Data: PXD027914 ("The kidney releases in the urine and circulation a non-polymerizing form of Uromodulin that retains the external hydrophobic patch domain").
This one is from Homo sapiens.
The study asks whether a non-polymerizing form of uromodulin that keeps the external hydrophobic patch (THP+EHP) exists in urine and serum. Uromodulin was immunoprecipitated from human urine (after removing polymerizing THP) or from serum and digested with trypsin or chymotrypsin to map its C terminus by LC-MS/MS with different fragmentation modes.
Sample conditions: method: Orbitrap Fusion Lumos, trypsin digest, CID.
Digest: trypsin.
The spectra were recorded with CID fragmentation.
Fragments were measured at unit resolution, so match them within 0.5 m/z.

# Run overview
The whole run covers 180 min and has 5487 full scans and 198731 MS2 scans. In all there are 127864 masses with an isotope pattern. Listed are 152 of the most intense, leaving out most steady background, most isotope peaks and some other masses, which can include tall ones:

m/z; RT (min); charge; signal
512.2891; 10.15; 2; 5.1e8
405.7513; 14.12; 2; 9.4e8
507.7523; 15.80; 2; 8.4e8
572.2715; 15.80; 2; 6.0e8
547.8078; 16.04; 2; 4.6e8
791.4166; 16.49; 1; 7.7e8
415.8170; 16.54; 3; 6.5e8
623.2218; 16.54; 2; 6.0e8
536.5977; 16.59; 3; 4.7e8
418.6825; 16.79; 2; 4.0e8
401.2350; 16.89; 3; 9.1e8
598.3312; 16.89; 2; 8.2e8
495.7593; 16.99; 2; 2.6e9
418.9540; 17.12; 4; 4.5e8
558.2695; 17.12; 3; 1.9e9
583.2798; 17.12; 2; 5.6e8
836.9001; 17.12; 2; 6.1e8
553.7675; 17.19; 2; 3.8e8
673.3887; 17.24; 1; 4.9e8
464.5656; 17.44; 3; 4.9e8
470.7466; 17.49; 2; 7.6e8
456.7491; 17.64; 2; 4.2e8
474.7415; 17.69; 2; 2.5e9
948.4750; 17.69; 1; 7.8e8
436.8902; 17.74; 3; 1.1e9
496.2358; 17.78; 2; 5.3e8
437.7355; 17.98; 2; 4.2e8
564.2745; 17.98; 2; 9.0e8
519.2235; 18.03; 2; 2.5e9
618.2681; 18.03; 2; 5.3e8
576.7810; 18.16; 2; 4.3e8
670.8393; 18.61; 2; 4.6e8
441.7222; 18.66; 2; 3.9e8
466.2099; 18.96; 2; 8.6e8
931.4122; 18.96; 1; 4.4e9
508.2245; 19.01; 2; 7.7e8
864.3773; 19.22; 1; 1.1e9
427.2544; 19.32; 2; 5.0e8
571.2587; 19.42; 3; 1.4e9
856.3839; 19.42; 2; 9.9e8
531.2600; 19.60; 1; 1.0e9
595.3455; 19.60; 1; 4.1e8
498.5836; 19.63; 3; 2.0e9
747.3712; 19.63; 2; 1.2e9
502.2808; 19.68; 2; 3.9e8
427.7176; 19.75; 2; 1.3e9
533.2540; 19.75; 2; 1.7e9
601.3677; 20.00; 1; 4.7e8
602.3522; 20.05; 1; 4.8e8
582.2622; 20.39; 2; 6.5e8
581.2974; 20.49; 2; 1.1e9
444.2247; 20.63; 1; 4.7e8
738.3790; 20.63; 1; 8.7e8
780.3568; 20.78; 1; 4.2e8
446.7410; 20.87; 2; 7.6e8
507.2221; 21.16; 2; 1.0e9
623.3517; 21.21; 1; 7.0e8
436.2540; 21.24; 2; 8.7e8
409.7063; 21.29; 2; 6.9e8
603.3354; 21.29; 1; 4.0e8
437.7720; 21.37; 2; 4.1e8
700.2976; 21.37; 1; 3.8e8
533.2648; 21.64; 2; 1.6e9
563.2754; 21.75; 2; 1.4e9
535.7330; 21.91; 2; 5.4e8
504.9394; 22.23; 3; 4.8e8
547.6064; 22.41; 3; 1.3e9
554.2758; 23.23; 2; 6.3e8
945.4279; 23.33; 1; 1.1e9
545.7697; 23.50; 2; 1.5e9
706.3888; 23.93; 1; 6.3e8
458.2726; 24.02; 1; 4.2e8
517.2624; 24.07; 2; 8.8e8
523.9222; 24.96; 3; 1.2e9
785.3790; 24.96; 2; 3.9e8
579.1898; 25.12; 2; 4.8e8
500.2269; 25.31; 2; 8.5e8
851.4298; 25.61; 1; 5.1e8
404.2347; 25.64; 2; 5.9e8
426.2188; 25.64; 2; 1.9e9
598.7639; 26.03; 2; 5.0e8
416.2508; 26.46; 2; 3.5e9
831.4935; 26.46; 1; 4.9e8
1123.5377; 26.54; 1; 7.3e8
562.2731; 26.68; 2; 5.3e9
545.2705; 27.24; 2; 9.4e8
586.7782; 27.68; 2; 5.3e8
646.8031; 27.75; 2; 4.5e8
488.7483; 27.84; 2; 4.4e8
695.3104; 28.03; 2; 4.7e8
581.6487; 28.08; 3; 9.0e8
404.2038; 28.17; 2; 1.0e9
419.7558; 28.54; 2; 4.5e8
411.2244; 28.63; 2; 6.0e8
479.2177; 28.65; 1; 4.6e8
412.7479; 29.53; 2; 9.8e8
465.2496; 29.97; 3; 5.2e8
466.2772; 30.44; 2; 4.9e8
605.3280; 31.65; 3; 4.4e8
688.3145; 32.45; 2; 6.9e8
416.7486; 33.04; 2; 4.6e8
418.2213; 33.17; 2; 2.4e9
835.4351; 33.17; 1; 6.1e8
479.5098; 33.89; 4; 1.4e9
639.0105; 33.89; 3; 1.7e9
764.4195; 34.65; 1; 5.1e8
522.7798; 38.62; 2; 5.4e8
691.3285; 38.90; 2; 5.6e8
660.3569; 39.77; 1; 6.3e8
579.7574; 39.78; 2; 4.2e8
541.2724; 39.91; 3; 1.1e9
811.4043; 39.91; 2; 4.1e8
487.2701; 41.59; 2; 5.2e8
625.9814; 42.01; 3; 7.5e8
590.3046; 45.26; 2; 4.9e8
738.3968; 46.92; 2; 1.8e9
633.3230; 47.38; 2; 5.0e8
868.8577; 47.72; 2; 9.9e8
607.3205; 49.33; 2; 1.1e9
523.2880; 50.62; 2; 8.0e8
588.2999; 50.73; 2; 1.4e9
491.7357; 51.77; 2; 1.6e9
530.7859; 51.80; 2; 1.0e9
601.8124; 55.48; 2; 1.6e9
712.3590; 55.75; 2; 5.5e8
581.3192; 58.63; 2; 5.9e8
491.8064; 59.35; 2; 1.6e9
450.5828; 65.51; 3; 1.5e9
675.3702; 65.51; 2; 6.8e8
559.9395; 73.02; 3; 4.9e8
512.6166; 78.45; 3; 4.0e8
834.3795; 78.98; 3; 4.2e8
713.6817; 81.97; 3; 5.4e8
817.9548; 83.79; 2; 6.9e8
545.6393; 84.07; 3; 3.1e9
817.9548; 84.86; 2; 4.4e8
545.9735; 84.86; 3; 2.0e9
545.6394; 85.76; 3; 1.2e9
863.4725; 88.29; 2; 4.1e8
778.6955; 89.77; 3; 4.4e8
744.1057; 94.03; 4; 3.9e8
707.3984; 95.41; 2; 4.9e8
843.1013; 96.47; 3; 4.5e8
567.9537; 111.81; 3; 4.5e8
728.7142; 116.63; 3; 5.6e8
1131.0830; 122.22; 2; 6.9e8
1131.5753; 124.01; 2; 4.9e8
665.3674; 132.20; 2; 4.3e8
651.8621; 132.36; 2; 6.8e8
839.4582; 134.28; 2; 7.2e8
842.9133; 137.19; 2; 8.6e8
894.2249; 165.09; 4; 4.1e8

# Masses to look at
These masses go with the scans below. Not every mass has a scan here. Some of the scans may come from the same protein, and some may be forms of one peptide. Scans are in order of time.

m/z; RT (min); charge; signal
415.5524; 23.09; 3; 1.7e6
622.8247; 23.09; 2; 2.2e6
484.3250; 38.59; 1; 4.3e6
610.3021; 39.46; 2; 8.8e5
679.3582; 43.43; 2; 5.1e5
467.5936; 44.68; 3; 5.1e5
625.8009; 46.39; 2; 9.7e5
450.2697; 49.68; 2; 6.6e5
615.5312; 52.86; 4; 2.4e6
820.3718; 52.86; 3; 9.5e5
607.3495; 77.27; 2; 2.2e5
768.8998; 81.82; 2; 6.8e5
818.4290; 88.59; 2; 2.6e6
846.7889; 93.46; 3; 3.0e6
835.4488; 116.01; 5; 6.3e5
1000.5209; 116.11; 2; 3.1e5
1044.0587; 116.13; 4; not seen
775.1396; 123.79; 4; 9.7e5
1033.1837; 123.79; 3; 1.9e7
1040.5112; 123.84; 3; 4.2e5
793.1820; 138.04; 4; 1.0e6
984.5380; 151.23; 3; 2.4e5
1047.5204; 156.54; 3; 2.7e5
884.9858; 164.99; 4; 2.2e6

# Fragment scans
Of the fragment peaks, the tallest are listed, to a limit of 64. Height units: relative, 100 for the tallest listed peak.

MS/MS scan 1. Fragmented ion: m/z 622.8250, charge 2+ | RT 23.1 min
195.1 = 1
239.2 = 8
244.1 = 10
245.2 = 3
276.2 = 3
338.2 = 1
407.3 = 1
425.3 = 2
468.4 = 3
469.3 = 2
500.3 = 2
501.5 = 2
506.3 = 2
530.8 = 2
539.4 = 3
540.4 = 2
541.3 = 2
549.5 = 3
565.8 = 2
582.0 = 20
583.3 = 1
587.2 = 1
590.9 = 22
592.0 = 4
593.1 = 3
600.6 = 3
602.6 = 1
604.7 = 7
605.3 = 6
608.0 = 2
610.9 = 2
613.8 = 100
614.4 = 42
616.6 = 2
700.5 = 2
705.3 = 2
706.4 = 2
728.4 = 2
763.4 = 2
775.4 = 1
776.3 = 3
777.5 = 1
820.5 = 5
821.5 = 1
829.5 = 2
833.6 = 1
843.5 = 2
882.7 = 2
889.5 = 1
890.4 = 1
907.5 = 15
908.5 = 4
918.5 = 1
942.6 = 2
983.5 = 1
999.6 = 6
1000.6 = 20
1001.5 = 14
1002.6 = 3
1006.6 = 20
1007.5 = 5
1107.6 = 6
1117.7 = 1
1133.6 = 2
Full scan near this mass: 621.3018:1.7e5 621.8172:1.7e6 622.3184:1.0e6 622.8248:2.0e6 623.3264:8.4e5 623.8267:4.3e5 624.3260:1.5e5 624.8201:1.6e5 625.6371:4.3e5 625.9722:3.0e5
Peptide: HTVSGGSLLM[Oxidation]AR (prob. 99%)
Source protein: Roundabout homolog 4 (ROBO4, Q8WZ75)
Fragment matches: 763.4: y7 | 820.5: y8 | 907.5: y9 | 1006.6: y10 | 1107.6: y11 | 239.2: b2 | 539.4: b6 | 999.6: b10 | 613.8: precursor-H2O++ | 821.5: y8 13C | 908.5: y9 13C | 1007.5: y10 13C

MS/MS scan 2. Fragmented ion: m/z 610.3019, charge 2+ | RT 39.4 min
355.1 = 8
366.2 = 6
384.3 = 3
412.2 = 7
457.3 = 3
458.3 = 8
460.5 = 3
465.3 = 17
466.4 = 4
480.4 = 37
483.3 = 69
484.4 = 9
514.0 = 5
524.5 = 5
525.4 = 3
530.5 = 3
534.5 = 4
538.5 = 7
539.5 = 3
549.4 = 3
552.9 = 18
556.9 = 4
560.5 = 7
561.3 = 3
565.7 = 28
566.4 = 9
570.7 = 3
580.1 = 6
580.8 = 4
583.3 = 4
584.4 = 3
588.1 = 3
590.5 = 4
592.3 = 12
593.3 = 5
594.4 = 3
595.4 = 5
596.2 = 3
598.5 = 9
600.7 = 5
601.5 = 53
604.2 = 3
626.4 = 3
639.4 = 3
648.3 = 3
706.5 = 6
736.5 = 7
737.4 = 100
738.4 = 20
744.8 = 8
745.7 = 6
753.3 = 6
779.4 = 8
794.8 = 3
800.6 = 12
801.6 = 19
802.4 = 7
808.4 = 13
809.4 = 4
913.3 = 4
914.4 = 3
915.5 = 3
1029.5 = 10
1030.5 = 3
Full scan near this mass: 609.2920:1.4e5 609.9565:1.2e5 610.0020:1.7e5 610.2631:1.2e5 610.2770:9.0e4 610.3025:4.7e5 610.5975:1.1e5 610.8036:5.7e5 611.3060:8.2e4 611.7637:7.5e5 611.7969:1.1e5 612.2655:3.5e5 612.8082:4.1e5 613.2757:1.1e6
Peptide: VSGPAAPAQSYTA (prob. 75%)
Source protein: Roundabout homolog 4 (ROBO4, Q8WZ75), if the peptide is right
Fragment matches: 737.4: y7 | 808.4: y8 | 412.2: b5 | 483.3: b6 | 779.4: b9 | 1029.5: b11 | 465.3: b6-H2O | 384.3: a5 | 601.5: precursor-H2O++ | 466.4: b6-H2O 13C | 484.4: b6 13C | 738.4: y7 13C | 809.4: y8 13C | 1030.5: b11 13C

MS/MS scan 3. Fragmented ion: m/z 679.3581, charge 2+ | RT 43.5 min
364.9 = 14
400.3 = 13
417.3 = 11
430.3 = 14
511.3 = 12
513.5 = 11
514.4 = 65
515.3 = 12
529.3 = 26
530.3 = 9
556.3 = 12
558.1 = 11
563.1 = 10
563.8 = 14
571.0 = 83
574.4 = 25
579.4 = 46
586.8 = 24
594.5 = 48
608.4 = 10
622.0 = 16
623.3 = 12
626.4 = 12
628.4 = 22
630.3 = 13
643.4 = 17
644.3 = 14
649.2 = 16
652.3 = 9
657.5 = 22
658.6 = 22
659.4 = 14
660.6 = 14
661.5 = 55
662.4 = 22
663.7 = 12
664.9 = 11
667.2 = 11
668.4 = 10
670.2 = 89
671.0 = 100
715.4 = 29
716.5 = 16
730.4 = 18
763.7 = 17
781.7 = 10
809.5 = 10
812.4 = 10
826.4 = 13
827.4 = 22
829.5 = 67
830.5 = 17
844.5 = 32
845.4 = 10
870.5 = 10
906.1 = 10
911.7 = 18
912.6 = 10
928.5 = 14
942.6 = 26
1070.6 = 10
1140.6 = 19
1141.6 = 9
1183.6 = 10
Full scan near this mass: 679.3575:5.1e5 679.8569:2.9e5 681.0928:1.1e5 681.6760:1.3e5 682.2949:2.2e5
Peptide: SLSQLNSNPELR (prob. 99%)
Source protein: Prominin-1 (PROM1, O43490)
Fragment matches: 417.3: y3 | 514.4: y4 | 628.4: y5 | 715.4: y6 | 829.5: y7 | 942.6: y8 | 1070.6: y9 | 579.4: y10++ | 529.3: b5 | 643.4: b6 | 730.4: b7 | 844.5: b8 | 1183.6: b11 | 400.3: y3-NH3 | 812.4: y7-NH3 | 1140.6: y10-NH3 | 511.3: b5-H2O | 826.4: b8-H2O | 827.4: b8-NH3 | 670.2: precursor-H2O++ | 515.3: y4 13C | 530.3: b5 13C | 716.5: y6 13C | 830.5: y7 13C | 845.4: b8 13C | 1141.6: y10-NH3 13C

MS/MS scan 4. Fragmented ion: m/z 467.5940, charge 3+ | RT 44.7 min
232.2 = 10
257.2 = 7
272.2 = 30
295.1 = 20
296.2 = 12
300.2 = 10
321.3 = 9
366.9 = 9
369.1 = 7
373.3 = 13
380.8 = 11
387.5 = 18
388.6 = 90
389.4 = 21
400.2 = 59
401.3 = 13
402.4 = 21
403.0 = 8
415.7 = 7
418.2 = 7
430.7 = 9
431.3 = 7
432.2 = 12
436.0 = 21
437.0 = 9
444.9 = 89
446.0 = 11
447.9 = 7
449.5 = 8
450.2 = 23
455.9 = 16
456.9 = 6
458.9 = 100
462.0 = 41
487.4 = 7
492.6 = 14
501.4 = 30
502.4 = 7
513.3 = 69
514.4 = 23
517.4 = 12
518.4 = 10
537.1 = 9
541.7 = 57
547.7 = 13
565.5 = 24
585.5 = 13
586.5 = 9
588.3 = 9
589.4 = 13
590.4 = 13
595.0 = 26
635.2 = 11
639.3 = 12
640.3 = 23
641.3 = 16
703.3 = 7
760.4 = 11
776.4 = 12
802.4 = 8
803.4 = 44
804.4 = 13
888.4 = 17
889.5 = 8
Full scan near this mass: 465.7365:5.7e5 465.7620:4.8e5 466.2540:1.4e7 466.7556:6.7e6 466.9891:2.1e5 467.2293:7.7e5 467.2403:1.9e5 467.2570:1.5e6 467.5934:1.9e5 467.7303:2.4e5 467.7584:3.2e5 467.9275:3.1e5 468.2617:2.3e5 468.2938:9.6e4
Peptide: VLREDFQIQPR (prob. 99%)
Source protein: Roundabout homolog 4 (ROBO4, Q8WZ75)
Fragment matches: 272.2: y2 | 400.2: y3 | 513.3: y4 | 257.2: y4++ | 321.3: y5++ | 595.0: y9++ | 760.4: b6 | 380.8: b6++ | 888.4: b7 | 444.9: b7++ | 501.4: b8++ | 565.5: b9++ | 462.0: precursor-H2O+++ | 401.3: y3 13C | 514.4: y4 13C | 889.5: b7 13C

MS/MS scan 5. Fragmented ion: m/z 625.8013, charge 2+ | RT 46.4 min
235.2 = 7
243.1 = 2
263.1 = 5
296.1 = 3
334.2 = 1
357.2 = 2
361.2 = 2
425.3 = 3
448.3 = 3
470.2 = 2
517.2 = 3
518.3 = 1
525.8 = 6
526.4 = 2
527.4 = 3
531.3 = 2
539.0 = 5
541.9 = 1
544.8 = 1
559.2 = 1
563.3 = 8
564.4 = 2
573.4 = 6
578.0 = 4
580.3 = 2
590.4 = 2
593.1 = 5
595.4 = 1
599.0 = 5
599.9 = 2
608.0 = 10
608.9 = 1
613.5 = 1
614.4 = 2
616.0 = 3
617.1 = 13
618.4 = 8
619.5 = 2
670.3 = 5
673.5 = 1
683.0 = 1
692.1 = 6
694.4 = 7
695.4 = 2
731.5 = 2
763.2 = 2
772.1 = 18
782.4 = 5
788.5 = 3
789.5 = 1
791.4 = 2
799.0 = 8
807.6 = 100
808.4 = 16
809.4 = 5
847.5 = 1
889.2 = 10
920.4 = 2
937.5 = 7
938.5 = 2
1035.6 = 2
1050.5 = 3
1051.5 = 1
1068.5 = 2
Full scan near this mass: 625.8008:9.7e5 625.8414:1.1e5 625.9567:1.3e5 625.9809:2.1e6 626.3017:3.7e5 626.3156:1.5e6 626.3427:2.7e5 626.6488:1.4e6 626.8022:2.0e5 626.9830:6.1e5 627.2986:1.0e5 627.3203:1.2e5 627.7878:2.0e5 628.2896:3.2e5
Peptide: EALENMN[Deamidated]STLK (prob. 99%)
Source protein: Prominin-1 (PROM1, O43490)
Fragment matches: 448.3: y4 | 563.3: y5 | 694.4: y6 | 808.4: y7 | 937.5: y8 | 1050.5: y9 | 525.8: y9++ | 243.1: y2-NH3 | 920.4: y8-NH3 | 296.1: b3-H2O | 425.3: b4-H2O | 670.3: b6-H2O | 617.1: precursor-H2O++ | 564.4: y5 13C | 695.4: y6 13C | 809.4: y7 13C | 938.5: y8 13C | 1051.5: y9 13C

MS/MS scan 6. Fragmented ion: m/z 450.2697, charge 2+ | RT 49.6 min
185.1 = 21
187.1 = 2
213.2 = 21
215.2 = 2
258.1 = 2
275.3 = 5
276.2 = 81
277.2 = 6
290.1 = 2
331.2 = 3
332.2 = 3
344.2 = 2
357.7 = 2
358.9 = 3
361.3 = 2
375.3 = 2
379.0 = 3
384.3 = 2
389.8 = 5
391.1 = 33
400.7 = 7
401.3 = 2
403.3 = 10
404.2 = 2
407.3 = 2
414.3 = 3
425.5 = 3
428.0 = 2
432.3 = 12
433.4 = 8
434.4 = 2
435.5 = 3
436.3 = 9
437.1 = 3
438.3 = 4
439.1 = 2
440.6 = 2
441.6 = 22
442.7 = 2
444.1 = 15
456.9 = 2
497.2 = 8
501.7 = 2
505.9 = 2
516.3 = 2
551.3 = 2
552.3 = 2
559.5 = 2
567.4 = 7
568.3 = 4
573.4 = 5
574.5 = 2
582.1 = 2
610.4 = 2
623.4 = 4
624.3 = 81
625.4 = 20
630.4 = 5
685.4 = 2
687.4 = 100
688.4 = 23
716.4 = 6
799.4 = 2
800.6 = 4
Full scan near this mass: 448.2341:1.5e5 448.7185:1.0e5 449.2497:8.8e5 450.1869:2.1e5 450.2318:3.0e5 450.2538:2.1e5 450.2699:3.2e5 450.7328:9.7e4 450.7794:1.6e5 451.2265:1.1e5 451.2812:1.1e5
Peptide: VLGGGILDR (prob. 99%)
Source protein: Prominin-1 (PROM1, O43490)
Fragment matches: 290.1: y2 | 403.3: y3 | 516.3: y4 | 573.4: y5 | 630.4: y6 | 687.4: y7 | 800.6: y8 | 213.2: b2 | 384.3: b5 | 497.2: b6 | 610.4: b7 | 185.1: a2 | 441.6: precursor-H2O++ | 404.2: y3 13C | 574.5: y5 13C | 688.4: y7 13C

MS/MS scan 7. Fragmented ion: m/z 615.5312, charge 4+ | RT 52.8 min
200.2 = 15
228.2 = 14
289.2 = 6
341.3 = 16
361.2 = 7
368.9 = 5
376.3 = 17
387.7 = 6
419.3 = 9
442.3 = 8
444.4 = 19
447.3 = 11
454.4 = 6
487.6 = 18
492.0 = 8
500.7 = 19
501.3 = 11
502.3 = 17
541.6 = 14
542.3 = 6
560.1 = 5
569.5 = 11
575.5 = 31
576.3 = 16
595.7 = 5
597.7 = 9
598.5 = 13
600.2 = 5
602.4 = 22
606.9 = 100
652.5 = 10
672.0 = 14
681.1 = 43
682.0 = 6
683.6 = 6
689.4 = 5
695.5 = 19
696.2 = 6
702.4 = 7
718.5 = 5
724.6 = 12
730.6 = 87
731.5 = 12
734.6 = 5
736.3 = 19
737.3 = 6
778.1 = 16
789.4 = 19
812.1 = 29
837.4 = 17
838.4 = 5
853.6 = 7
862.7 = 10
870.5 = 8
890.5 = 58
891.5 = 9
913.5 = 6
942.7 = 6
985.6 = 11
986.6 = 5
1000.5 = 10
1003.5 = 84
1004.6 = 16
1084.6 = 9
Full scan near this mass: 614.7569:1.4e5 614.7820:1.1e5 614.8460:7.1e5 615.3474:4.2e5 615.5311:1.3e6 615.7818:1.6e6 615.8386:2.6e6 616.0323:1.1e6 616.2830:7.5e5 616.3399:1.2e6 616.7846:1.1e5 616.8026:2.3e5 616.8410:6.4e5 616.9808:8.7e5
Peptide: GHAHDGQALSTDLGVYTC[Carbamidomethyl]EASNR (prob. 99%)
Source protein: Roundabout homolog 4 (ROBO4, Q8WZ75)
Fragment matches: 289.2: y2 | 376.3: y3 | 447.3: y4 | 576.3: y5 | 736.3: y6 | 368.9: y6++ | 837.4: y7 | 419.3: y7++ | 1000.5: y8 | 387.7: b8++ | 444.4: b9++ | 595.7: b12++ | 652.5: b13++ | 681.1: b14++ | 730.6: b15++ | 812.1: b16++ | 862.7: b17++ | 575.5: b17+++ | 695.5: b20+++ | 724.6: b21+++ | 778.1: y14-H2O++ | 853.6: b17-H2O++ | 487.6: b15+++ or b10++ | 672.0: b14-H2O++ or b19+++ | 737.3: y6 13C | 838.4: y7 13C

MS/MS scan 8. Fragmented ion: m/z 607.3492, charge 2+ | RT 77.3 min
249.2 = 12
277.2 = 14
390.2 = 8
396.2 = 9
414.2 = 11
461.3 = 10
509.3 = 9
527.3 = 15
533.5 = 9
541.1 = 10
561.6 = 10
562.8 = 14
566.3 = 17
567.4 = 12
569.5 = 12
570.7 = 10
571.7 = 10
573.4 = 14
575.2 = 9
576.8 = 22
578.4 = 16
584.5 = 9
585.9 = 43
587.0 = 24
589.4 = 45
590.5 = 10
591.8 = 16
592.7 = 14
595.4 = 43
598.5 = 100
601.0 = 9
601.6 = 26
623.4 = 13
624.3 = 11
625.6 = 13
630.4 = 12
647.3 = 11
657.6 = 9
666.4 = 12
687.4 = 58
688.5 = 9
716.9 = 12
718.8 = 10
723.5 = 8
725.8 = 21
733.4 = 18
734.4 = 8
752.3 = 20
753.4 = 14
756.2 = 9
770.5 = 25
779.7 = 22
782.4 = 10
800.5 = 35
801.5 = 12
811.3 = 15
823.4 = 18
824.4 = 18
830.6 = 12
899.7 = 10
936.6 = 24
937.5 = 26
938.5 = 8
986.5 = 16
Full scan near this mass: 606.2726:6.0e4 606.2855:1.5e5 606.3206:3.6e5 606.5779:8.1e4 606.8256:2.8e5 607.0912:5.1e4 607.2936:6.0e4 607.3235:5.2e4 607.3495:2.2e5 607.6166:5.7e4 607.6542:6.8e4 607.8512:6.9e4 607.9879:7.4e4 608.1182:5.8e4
Compared with scan 6, the neutral mass is about 314.16 Da heavier. The peaks in common include that scan's y5, y6, y7 and y8. Moved by the same mass: that scan's b2 to 527.3 (b5 here).
Peptide: INSVLGGGILDR (prob. 99%)
Source protein: Prominin-1 (PROM1, O43490)
Fragment matches: 573.4: y5 | 630.4: y6 | 687.4: y7 | 800.5: y8 | 986.5: y10 | 414.2: b4 | 527.3: b5 | 782.4: y8-H2O | 396.2: b4-H2O | 509.3: b5-H2O | 566.3: b6-H2O | 623.4: b7-H2O | 598.5: precursor-H2O++ | 688.5: y7 13C | 801.5: y8 13C

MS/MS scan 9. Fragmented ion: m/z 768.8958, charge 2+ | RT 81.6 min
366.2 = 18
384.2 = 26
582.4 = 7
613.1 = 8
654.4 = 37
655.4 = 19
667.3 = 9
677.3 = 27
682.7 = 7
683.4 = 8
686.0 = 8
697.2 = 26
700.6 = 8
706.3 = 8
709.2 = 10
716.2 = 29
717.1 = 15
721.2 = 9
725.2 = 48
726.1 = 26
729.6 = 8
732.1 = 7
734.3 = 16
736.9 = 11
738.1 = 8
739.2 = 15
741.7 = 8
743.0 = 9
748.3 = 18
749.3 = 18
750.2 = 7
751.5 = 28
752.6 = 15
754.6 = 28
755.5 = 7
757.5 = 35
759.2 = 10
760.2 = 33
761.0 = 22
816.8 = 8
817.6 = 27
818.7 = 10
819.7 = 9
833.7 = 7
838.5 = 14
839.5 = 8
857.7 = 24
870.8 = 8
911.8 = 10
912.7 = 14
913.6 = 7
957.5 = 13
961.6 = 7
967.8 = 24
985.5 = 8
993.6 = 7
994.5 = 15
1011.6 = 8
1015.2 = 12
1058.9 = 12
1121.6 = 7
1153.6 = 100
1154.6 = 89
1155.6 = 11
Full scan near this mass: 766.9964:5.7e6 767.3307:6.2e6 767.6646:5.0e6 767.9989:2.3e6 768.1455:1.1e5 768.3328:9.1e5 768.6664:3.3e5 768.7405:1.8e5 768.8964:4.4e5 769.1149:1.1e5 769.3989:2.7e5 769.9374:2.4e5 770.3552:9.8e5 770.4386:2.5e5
Peptide: SGPAAPAQSYTALFR (prob. 70%)
Source protein: Roundabout homolog 4 (ROBO4, Q8WZ75), if the peptide is right
Fragment matches: 985.5: y8 | 1153.6: y10 | 613.1: y11++ | 697.2: y13++ | 725.2: y14++ | 384.2: b5 | 366.2: b5-H2O | 760.2: precursor-H2O++ | 1154.6: y10 13C

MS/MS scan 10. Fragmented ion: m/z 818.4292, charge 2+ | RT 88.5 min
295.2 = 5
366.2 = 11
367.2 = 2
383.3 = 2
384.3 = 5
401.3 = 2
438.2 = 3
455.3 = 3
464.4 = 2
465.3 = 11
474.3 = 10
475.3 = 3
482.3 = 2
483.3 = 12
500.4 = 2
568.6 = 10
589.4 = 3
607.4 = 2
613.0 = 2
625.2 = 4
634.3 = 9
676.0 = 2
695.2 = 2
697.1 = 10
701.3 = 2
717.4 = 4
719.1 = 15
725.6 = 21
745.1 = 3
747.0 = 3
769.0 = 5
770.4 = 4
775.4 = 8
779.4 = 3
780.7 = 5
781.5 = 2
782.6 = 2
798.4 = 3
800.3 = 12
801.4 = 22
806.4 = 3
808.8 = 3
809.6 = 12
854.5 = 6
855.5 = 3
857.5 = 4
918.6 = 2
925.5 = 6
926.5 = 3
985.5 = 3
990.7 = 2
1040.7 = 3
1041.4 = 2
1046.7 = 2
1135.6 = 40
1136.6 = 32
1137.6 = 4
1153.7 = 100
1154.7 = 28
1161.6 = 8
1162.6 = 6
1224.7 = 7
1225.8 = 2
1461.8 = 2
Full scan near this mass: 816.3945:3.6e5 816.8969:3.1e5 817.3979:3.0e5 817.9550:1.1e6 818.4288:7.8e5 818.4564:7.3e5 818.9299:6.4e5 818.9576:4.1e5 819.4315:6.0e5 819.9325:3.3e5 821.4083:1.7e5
Peptide: VSGPAAPAQSYTALFR (prob. 99%)
Source protein: Roundabout homolog 4 (ROBO4, Q8WZ75)
Fragment matches: 607.4: y5 | 770.4: y6 | 857.5: y7 | 985.5: y8 | 1153.7: y10 | 1224.7: y11 | 613.0: y11++ | 697.1: y13++ | 725.6: y14++ | 769.0: y15++ | 483.3: b6 | 779.4: b9 | 1461.8: b15 | 589.4: y5-H2O | 1135.6: y10-H2O | 568.6: y10-H2O++ | 465.3: b6-H2O | 384.3: a5 | 455.3: a6 | 809.6: precursor-H2O++ | 1136.6: y10-H2O 13C | 1154.7: y10 13C | 1225.8: y11 13C

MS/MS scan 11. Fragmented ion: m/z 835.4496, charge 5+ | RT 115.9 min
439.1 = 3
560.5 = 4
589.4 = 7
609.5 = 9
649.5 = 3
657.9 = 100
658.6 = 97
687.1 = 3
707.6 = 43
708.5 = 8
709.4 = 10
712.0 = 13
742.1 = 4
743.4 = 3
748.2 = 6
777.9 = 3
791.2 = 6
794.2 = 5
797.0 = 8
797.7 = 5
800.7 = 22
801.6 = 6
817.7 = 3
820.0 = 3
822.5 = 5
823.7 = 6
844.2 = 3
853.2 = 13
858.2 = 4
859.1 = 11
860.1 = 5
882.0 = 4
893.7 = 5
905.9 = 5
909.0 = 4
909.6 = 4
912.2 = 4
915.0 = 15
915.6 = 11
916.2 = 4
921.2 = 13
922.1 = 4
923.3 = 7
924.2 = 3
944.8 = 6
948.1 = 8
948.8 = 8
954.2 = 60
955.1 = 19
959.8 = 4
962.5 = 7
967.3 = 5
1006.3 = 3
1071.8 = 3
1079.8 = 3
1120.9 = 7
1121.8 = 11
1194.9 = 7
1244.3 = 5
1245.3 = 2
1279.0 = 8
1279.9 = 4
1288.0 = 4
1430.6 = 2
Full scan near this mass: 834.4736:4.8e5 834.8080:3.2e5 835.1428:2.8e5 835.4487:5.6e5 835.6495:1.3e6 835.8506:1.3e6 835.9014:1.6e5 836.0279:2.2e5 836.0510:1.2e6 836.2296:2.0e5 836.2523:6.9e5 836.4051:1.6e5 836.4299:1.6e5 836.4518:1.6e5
Peptide: LPEKVPSAPPQEVTLKPGN[Deamidated]GTVFVSWVPPPAENHNGIIR (prob. 80%); or LPEKVPSAPPQ[Deamidated]EVTLKPGNGTVFVSWVPPPAENHNGIIR (prob. 5%)
The peaks do not settle the modification site.
Source protein: Roundabout homolog 4 (ROBO4, Q8WZ75)
Fragment matches for the first candidate: 709.4: y6 | 609.5: y11++ | 657.9: y12++ | 707.6: y13++ | 800.7: y14++ | 712.0: y19+++ | 822.5: b8 | 797.0: b23+++ | 1244.3: b24++ | 859.1: b25+++ | 921.2: b26+++ | 954.2: b27+++ | 915.0: b26-H2O+++

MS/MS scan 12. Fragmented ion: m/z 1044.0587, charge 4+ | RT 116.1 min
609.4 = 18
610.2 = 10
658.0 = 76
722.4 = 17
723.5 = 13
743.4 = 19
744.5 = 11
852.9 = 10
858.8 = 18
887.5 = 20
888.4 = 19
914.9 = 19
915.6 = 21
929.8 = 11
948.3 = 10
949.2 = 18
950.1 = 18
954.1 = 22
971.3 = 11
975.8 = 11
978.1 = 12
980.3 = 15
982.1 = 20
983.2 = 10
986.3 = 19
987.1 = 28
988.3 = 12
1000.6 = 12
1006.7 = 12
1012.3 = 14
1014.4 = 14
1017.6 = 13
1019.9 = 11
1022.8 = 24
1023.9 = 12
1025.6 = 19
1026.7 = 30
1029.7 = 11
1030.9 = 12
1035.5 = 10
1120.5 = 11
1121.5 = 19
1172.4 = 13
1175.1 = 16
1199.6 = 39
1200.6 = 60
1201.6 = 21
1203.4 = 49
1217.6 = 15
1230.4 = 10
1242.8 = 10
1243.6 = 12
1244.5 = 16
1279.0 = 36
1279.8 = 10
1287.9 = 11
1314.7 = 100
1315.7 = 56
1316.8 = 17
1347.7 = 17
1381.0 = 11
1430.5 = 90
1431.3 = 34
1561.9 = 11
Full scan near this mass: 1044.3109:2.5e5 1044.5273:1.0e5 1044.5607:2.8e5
Peptide: LPEKVPSAPPQEVTLKPGN[Deamidated]GTVFVSWVPPPAENHNGIIR (prob. 60%)
Source protein: Roundabout homolog 4 (ROBO4, Q8WZ75), if the peptide is right
Fragment matches: 1120.5: y10 | 1217.6: y11 | 609.4: y11++ | 1314.7: y12 | 658.0: y12++ | 1203.4: y34+++ | 1121.5: b22++ | 1244.5: b24++ | 1287.9: b25++ | 1381.0: b26++ | 1430.5: b27++ | 954.1: b27+++ | 1200.6: y11-NH3 | 1279.0: y36+++ or b25-H2O++ | 1201.6: y11-NH3 13C | 1315.7: y12 13C

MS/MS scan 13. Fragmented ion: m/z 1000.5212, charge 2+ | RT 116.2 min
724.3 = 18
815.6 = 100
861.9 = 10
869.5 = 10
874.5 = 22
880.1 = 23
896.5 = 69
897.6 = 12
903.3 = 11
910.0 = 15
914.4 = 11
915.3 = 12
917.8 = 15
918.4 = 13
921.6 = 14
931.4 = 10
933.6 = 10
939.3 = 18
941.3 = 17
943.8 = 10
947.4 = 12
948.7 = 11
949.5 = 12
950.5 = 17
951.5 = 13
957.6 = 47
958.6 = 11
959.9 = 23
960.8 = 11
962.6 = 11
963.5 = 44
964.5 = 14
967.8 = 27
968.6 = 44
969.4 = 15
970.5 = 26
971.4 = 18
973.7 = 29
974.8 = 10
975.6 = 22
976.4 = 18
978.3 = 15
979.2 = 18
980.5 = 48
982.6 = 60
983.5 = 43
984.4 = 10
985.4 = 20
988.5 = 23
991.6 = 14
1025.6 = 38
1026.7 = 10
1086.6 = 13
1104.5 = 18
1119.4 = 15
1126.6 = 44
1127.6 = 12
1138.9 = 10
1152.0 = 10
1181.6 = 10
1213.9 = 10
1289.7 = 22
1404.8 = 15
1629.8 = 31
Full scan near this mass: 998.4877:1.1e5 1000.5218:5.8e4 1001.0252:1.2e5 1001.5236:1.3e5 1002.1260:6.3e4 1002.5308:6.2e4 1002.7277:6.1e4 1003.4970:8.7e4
Peptide: IQEPQDYTEPVELLAVR (prob. 99%)
Source protein: Roundabout homolog 4 (ROBO4, Q8WZ75)
Fragment matches: 896.5: y8 | 1025.6: y9 | 1126.6: y10 | 1289.7: y11 | 1404.8: y12 | 1629.8: y14 | 815.6: y14++ | 880.1: y15++ | 975.6: b8 | 1104.5: b9 | 947.4: a8 | 991.6: precursor-H2O++ | 897.6: y8 13C | 1026.7: y9 13C | 1127.6: y10 13C

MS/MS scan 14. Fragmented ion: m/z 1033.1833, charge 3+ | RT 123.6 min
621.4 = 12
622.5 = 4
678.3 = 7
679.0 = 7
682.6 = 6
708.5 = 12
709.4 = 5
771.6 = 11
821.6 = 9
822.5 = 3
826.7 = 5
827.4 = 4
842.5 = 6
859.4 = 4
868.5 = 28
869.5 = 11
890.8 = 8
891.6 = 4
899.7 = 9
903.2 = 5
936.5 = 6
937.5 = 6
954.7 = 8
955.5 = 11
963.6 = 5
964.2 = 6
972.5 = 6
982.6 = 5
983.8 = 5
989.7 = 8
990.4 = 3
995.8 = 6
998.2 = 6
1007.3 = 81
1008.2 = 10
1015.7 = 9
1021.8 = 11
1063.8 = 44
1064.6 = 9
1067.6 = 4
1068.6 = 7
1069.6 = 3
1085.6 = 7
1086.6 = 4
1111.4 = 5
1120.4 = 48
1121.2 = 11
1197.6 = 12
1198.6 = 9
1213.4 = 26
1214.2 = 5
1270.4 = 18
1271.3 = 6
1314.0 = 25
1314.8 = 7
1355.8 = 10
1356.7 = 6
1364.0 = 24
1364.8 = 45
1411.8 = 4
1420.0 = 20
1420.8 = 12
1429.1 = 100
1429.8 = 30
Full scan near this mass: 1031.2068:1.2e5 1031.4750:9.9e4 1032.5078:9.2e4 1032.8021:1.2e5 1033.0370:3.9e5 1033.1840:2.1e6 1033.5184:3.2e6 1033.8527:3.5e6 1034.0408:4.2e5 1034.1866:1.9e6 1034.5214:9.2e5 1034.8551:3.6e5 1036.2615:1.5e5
Peptide: LQETSNWLLSQQQADGSFQDLSPVIHR (prob. 99%)
Source protein: Complement C4-B (C4B, P0C0L5)
Fragment matches: 621.4: y5 | 708.5: y6 | 821.6: y7 | 936.5: y8 | 1064.6: y9 | 1355.8: y12 | 771.6: y14++ | 899.7: y16++ | 963.6: y17++ | 1007.3: y18++ | 1063.8: y19++ | 1120.4: y20++ | 1213.4: y21++ | 1270.4: y22++ | 1314.0: y23++ | 1429.1: y25++ | 859.4: b7 | 972.5: b8 | 1085.6: b9 | 1420.0: y25-H2O++ | 842.5: b7-NH3 | 955.5: b8-NH3 | 1067.6: b9-H2O | 1068.6: b9-NH3 | 1411.8: b12-NH3 | 622.5: y5 13C | 709.4: y6 13C | 822.5: y7 13C | 1069.6: b9-NH3 13C | 1086.6: b9 13C | 1356.7: y12 13C

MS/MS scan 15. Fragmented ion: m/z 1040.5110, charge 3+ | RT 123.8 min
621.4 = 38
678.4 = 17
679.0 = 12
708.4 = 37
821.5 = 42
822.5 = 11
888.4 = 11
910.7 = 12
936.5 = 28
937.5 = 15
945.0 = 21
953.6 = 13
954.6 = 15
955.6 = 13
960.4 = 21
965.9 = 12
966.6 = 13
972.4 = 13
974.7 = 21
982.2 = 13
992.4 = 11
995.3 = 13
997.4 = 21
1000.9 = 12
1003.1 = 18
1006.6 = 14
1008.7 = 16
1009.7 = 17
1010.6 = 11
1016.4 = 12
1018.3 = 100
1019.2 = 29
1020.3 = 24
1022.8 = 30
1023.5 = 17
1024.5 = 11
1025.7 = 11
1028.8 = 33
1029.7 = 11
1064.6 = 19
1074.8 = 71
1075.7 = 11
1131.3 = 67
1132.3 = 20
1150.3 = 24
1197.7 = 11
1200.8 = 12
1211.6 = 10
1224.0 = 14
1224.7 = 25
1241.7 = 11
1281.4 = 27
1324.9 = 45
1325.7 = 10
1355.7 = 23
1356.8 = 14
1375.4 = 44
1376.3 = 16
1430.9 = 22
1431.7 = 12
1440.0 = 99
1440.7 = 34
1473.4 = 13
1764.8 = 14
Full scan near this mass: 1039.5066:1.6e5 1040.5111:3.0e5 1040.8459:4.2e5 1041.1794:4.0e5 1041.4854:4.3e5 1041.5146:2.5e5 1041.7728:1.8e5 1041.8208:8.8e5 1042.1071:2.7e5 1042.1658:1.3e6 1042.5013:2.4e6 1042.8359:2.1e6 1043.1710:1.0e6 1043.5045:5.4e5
Relative to scan 14, the neutral mass is about 21.98 Da heavier. Recurring here: that scan's b8, y5, y6, y7, y8, y9 and y12. Moved by the same mass, divided by the ion's charge: that scan's y16++ to 910.7, y17++ to 974.7, y18++ to 1018.3, y19++ to 1074.8, y20++ to 1131.3.
Peptide: LQETSNWLLSQQQADGSFQDLSPVIHR and a sodium ion in place of a proton (+21.982 Da), position not fixed by the fragments (prob. 90%)
Source protein: Complement C4-B (C4B, P0C0L5)
Fragment matches: 621.4: y5 | 708.4: y6 | 821.5: y7 | 936.5: y8 | 1064.6: y9 | 1211.6: y10 | 1355.7: y12 | 678.4: y12++ | 910.7: y16++ | 974.7: y17++ | 1018.3: y18++ | 1074.8: y19++ | 1131.3: y20++ | 1281.4: y22++ | 1324.9: y23++ | 1375.4: y24++ | 1440.0: y25++ | 960.4: y25+++ | 1003.1: y26+++ | 972.4: b8 | 1764.8: b15 | 1028.8: b18++ | 1150.3: b20++ | 1473.4: b26++ | 1430.9: y25-H2O++ | 1197.7: b21-H2O++ | 822.5: y7 13C | 937.5: y8 13C | 1356.8: y12 13C

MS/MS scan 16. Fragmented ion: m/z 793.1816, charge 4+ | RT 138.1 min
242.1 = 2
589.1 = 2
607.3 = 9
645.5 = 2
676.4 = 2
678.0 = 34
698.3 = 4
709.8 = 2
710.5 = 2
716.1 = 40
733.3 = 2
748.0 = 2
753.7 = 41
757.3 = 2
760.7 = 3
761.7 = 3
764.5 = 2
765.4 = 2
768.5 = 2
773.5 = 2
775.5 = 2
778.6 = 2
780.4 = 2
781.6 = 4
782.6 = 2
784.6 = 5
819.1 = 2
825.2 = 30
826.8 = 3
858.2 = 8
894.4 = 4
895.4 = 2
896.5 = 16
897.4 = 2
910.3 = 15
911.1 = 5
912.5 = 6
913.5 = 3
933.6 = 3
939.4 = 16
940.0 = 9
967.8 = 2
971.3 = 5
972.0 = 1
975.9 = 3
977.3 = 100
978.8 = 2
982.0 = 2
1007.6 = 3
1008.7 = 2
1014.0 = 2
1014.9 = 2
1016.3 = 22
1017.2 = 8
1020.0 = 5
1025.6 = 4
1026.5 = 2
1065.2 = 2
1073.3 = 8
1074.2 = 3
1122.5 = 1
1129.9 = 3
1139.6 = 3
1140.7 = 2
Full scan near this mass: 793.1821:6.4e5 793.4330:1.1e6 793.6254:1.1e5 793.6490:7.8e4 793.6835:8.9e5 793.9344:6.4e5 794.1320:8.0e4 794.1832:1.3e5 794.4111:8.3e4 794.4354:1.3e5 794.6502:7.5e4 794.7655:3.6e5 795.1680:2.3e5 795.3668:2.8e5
Peptide: IQLEN[Deamidated]VTLLNPDPAEGPKPRPAVWLSWK (prob. 80%); or IQ[Deamidated]LENVTLLNPDPAEGPKPRPAVWLSWK (prob. 10%)
The peaks do not settle the modification site.
Source protein: Roundabout homolog 4 (ROBO4, Q8WZ75)
Fragment matches for the first candidate: 910.3: y16++ | 607.3: y16+++ | 967.8: y17++ | 1016.3: y18++ | 678.0: y18+++ | 1073.3: y19++ | 716.1: y19+++ | 1129.9: y20++ | 753.7: y20+++ | 896.5: y24+++ | 939.4: y25+++ | 977.3: y26+++ | 242.1: b2 | 698.3: b6 | 912.5: b8 | 1025.6: b9 | 1139.6: b10 | 894.4: b8-H2O | 825.2: b15++ or y22+++ | 895.4: b8-H2O 13C | 913.5: b8 13C | 1026.5: b9 13C | 1140.7: b10 13C

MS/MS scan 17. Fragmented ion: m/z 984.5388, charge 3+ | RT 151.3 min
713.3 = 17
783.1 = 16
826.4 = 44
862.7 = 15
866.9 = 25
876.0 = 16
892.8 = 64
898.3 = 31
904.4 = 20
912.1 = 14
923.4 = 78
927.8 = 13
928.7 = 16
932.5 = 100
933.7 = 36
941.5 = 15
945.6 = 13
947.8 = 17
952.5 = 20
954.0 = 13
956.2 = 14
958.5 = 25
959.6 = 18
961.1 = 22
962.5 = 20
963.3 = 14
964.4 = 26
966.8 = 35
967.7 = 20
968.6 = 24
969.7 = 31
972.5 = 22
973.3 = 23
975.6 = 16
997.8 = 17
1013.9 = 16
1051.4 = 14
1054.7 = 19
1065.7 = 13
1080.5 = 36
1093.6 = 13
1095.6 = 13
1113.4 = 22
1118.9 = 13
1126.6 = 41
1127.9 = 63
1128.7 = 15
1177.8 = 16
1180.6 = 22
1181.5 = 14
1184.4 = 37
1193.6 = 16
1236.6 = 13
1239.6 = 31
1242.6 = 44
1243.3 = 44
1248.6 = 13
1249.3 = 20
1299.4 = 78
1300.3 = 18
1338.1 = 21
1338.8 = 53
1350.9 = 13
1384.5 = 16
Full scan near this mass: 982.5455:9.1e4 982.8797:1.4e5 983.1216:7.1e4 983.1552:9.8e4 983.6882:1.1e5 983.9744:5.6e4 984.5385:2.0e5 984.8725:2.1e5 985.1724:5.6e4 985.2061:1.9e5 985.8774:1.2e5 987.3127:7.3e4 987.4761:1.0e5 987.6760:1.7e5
Peptide: ALGITEIFIKDAN[Deamidated]LTGLSDNKEIFLSK (prob. 80%)
Source protein: Neuroserpin (SERPINI1, Q99574), if the peptide is right
Fragment matches: 1093.6: y9 | 1180.6: y10 | 783.1: y14++ | 876.0: y16++ | 997.8: y18++ | 1127.9: y20++ | 1184.4: y21++ | 1248.6: y22++ | 1299.4: y23++ | 1384.5: y25++ | 923.4: y25+++ | 958.5: b9 | 1350.9: b25-H2O++ or y12 | 959.6: b9 13C | 1181.5: y10 13C

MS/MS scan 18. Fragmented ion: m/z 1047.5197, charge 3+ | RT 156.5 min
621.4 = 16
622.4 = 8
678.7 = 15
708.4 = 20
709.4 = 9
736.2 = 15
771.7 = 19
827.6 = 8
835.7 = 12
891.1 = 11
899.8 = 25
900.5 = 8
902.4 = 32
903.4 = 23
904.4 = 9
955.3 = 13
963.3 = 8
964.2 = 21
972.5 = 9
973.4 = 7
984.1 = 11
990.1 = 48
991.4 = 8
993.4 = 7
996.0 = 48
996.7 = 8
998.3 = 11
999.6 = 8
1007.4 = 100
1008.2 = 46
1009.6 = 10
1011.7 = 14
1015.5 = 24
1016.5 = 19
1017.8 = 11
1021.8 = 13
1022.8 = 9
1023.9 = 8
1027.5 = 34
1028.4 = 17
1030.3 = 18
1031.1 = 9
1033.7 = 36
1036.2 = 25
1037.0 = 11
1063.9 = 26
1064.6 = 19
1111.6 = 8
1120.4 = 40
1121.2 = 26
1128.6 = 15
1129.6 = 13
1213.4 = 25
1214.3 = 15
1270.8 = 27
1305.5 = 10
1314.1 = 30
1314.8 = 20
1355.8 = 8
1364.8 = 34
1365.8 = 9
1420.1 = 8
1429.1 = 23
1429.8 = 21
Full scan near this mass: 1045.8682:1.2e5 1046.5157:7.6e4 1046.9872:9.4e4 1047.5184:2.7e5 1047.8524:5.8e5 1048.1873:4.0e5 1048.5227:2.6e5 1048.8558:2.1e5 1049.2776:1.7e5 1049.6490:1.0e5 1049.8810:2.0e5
Relative to scan 14, this peptide measures about 43.01 Da heavier. The peaks in common include scan 14's y14++, y16++, y18++, y19++, y20++, y21++, y23++ and y25++. Moved by the same mass: scan 14's b7 to 902.4, b8 to 1015.5, b9 to 1128.6.
Peptide: [Carbamyl]-LQETSNWLLSQQQADGSFQDLSPVIHR (prob. 70%)
Source protein: Complement C4-B (C4B, P0C0L5), if the peptide is right
Fragment matches: 621.4: y5 | 708.4: y6 | 1064.6: y9 | 1355.8: y12 | 736.2: y13++ | 771.7: y14++ | 835.7: y15++ | 899.8: y16++ | 1007.4: y18++ | 1063.9: y19++ | 1120.4: y20++ | 1213.4: y21++ | 1314.1: y23++ | 1429.1: y25++ | 902.4: b7 | 1015.5: b8 | 1128.6: b9 | 622.4: y5 13C | 709.4: y6 13C | 903.4: b7 13C | 1016.5: b8 13C | 1129.6: b9 13C

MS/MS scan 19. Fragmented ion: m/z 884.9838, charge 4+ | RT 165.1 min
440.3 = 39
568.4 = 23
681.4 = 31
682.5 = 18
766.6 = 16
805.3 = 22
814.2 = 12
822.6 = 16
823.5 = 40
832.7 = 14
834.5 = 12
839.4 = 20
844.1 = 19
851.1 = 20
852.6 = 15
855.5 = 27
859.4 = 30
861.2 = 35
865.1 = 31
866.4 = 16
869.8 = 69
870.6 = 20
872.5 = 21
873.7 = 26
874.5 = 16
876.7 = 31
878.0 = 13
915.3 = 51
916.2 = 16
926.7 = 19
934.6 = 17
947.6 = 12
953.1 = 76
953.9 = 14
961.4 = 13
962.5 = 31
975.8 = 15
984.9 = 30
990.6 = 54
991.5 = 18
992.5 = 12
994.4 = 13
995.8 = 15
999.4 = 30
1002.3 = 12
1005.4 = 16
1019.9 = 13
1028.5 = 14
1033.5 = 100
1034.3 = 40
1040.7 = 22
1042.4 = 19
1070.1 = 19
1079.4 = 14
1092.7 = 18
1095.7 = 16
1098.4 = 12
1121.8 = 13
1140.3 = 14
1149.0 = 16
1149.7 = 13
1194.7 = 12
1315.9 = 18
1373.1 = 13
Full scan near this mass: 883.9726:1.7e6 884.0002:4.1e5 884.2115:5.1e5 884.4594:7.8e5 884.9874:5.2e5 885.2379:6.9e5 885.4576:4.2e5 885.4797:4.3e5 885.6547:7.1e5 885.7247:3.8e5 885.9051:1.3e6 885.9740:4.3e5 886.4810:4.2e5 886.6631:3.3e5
Peptide: no reliable match

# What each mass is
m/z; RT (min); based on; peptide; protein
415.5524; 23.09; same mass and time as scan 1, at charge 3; HTVSGGSLLM[Oxidation]AR; ROBO4
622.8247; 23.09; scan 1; HTVSGGSLLM[Oxidation]AR; ROBO4
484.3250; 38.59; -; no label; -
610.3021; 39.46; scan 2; VSGPAAPAQSYTA (uncertain); ROBO4, if the peptide is right
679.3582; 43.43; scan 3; SLSQLNSNPELR; PROM1
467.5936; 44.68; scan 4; VLREDFQIQPR; ROBO4
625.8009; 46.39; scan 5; EALENMN[Deamidated]STLK; PROM1
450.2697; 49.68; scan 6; VLGGGILDR; PROM1
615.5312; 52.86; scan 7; GHAHDGQALSTDLGVYTC[Carbamidomethyl]EASNR; ROBO4
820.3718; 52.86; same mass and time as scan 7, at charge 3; GHAHDGQALSTDLGVYTC[Carbamidomethyl]EASNR; ROBO4
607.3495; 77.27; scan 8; INSVLGGGILDR; PROM1
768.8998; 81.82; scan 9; SGPAAPAQSYTALFR (uncertain); ROBO4, if the peptide is right
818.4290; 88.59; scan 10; VSGPAAPAQSYTALFR; ROBO4
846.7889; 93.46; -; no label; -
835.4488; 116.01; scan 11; LPEKVPSAPPQEVTLKPGN[Deamidated]GTVFVSWVPPPAENHNGIIR (site uncertain); ROBO4
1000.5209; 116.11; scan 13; IQEPQDYTEPVELLAVR; ROBO4
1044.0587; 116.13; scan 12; LPEKVPSAPPQEVTLKPGN[Deamidated]GTVFVSWVPPPAENHNGIIR (uncertain); ROBO4, if the peptide is right
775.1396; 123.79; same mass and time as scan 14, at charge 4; LQETSNWLLSQQQADGSFQDLSPVIHR; C4B
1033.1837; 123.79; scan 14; LQETSNWLLSQQQADGSFQDLSPVIHR; C4B
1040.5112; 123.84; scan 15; LQETSNWLLSQQQADGSFQDLSPVIHR plus a sodium ion in place of a proton (+21.982 Da), site not determined; C4B
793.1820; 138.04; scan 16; IQLEN[Deamidated]VTLLNPDPAEGPKPRPAVWLSWK (site uncertain); ROBO4
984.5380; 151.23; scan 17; ALGITEIFIKDAN[Deamidated]LTGLSDNKEIFLSK (uncertain); SERPINI1, if the peptide is right
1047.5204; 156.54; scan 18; [Carbamyl]-LQETSNWLLSQQQADGSFQDLSPVIHR (uncertain); C4B, if the peptide is right
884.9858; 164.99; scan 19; no label; -

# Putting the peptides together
- Scans 1, 4, 7, 10, 11, 13 and 16: 7 peptides of Roundabout homolog 4 (ROBO4, Q8WZ75). These scans cover residues 97-119, 134-144, 185-196, 225-285 and 342-380 of its 1007 residues. Scans 2, 9 and 12 may belong here too.
- Scans 3, 5, 6 and 8: 4 peptides of Prominin-1 (PROM1, O43490). These scans cover residues 233-244, 268-278 and 322-333 of its 865 residues.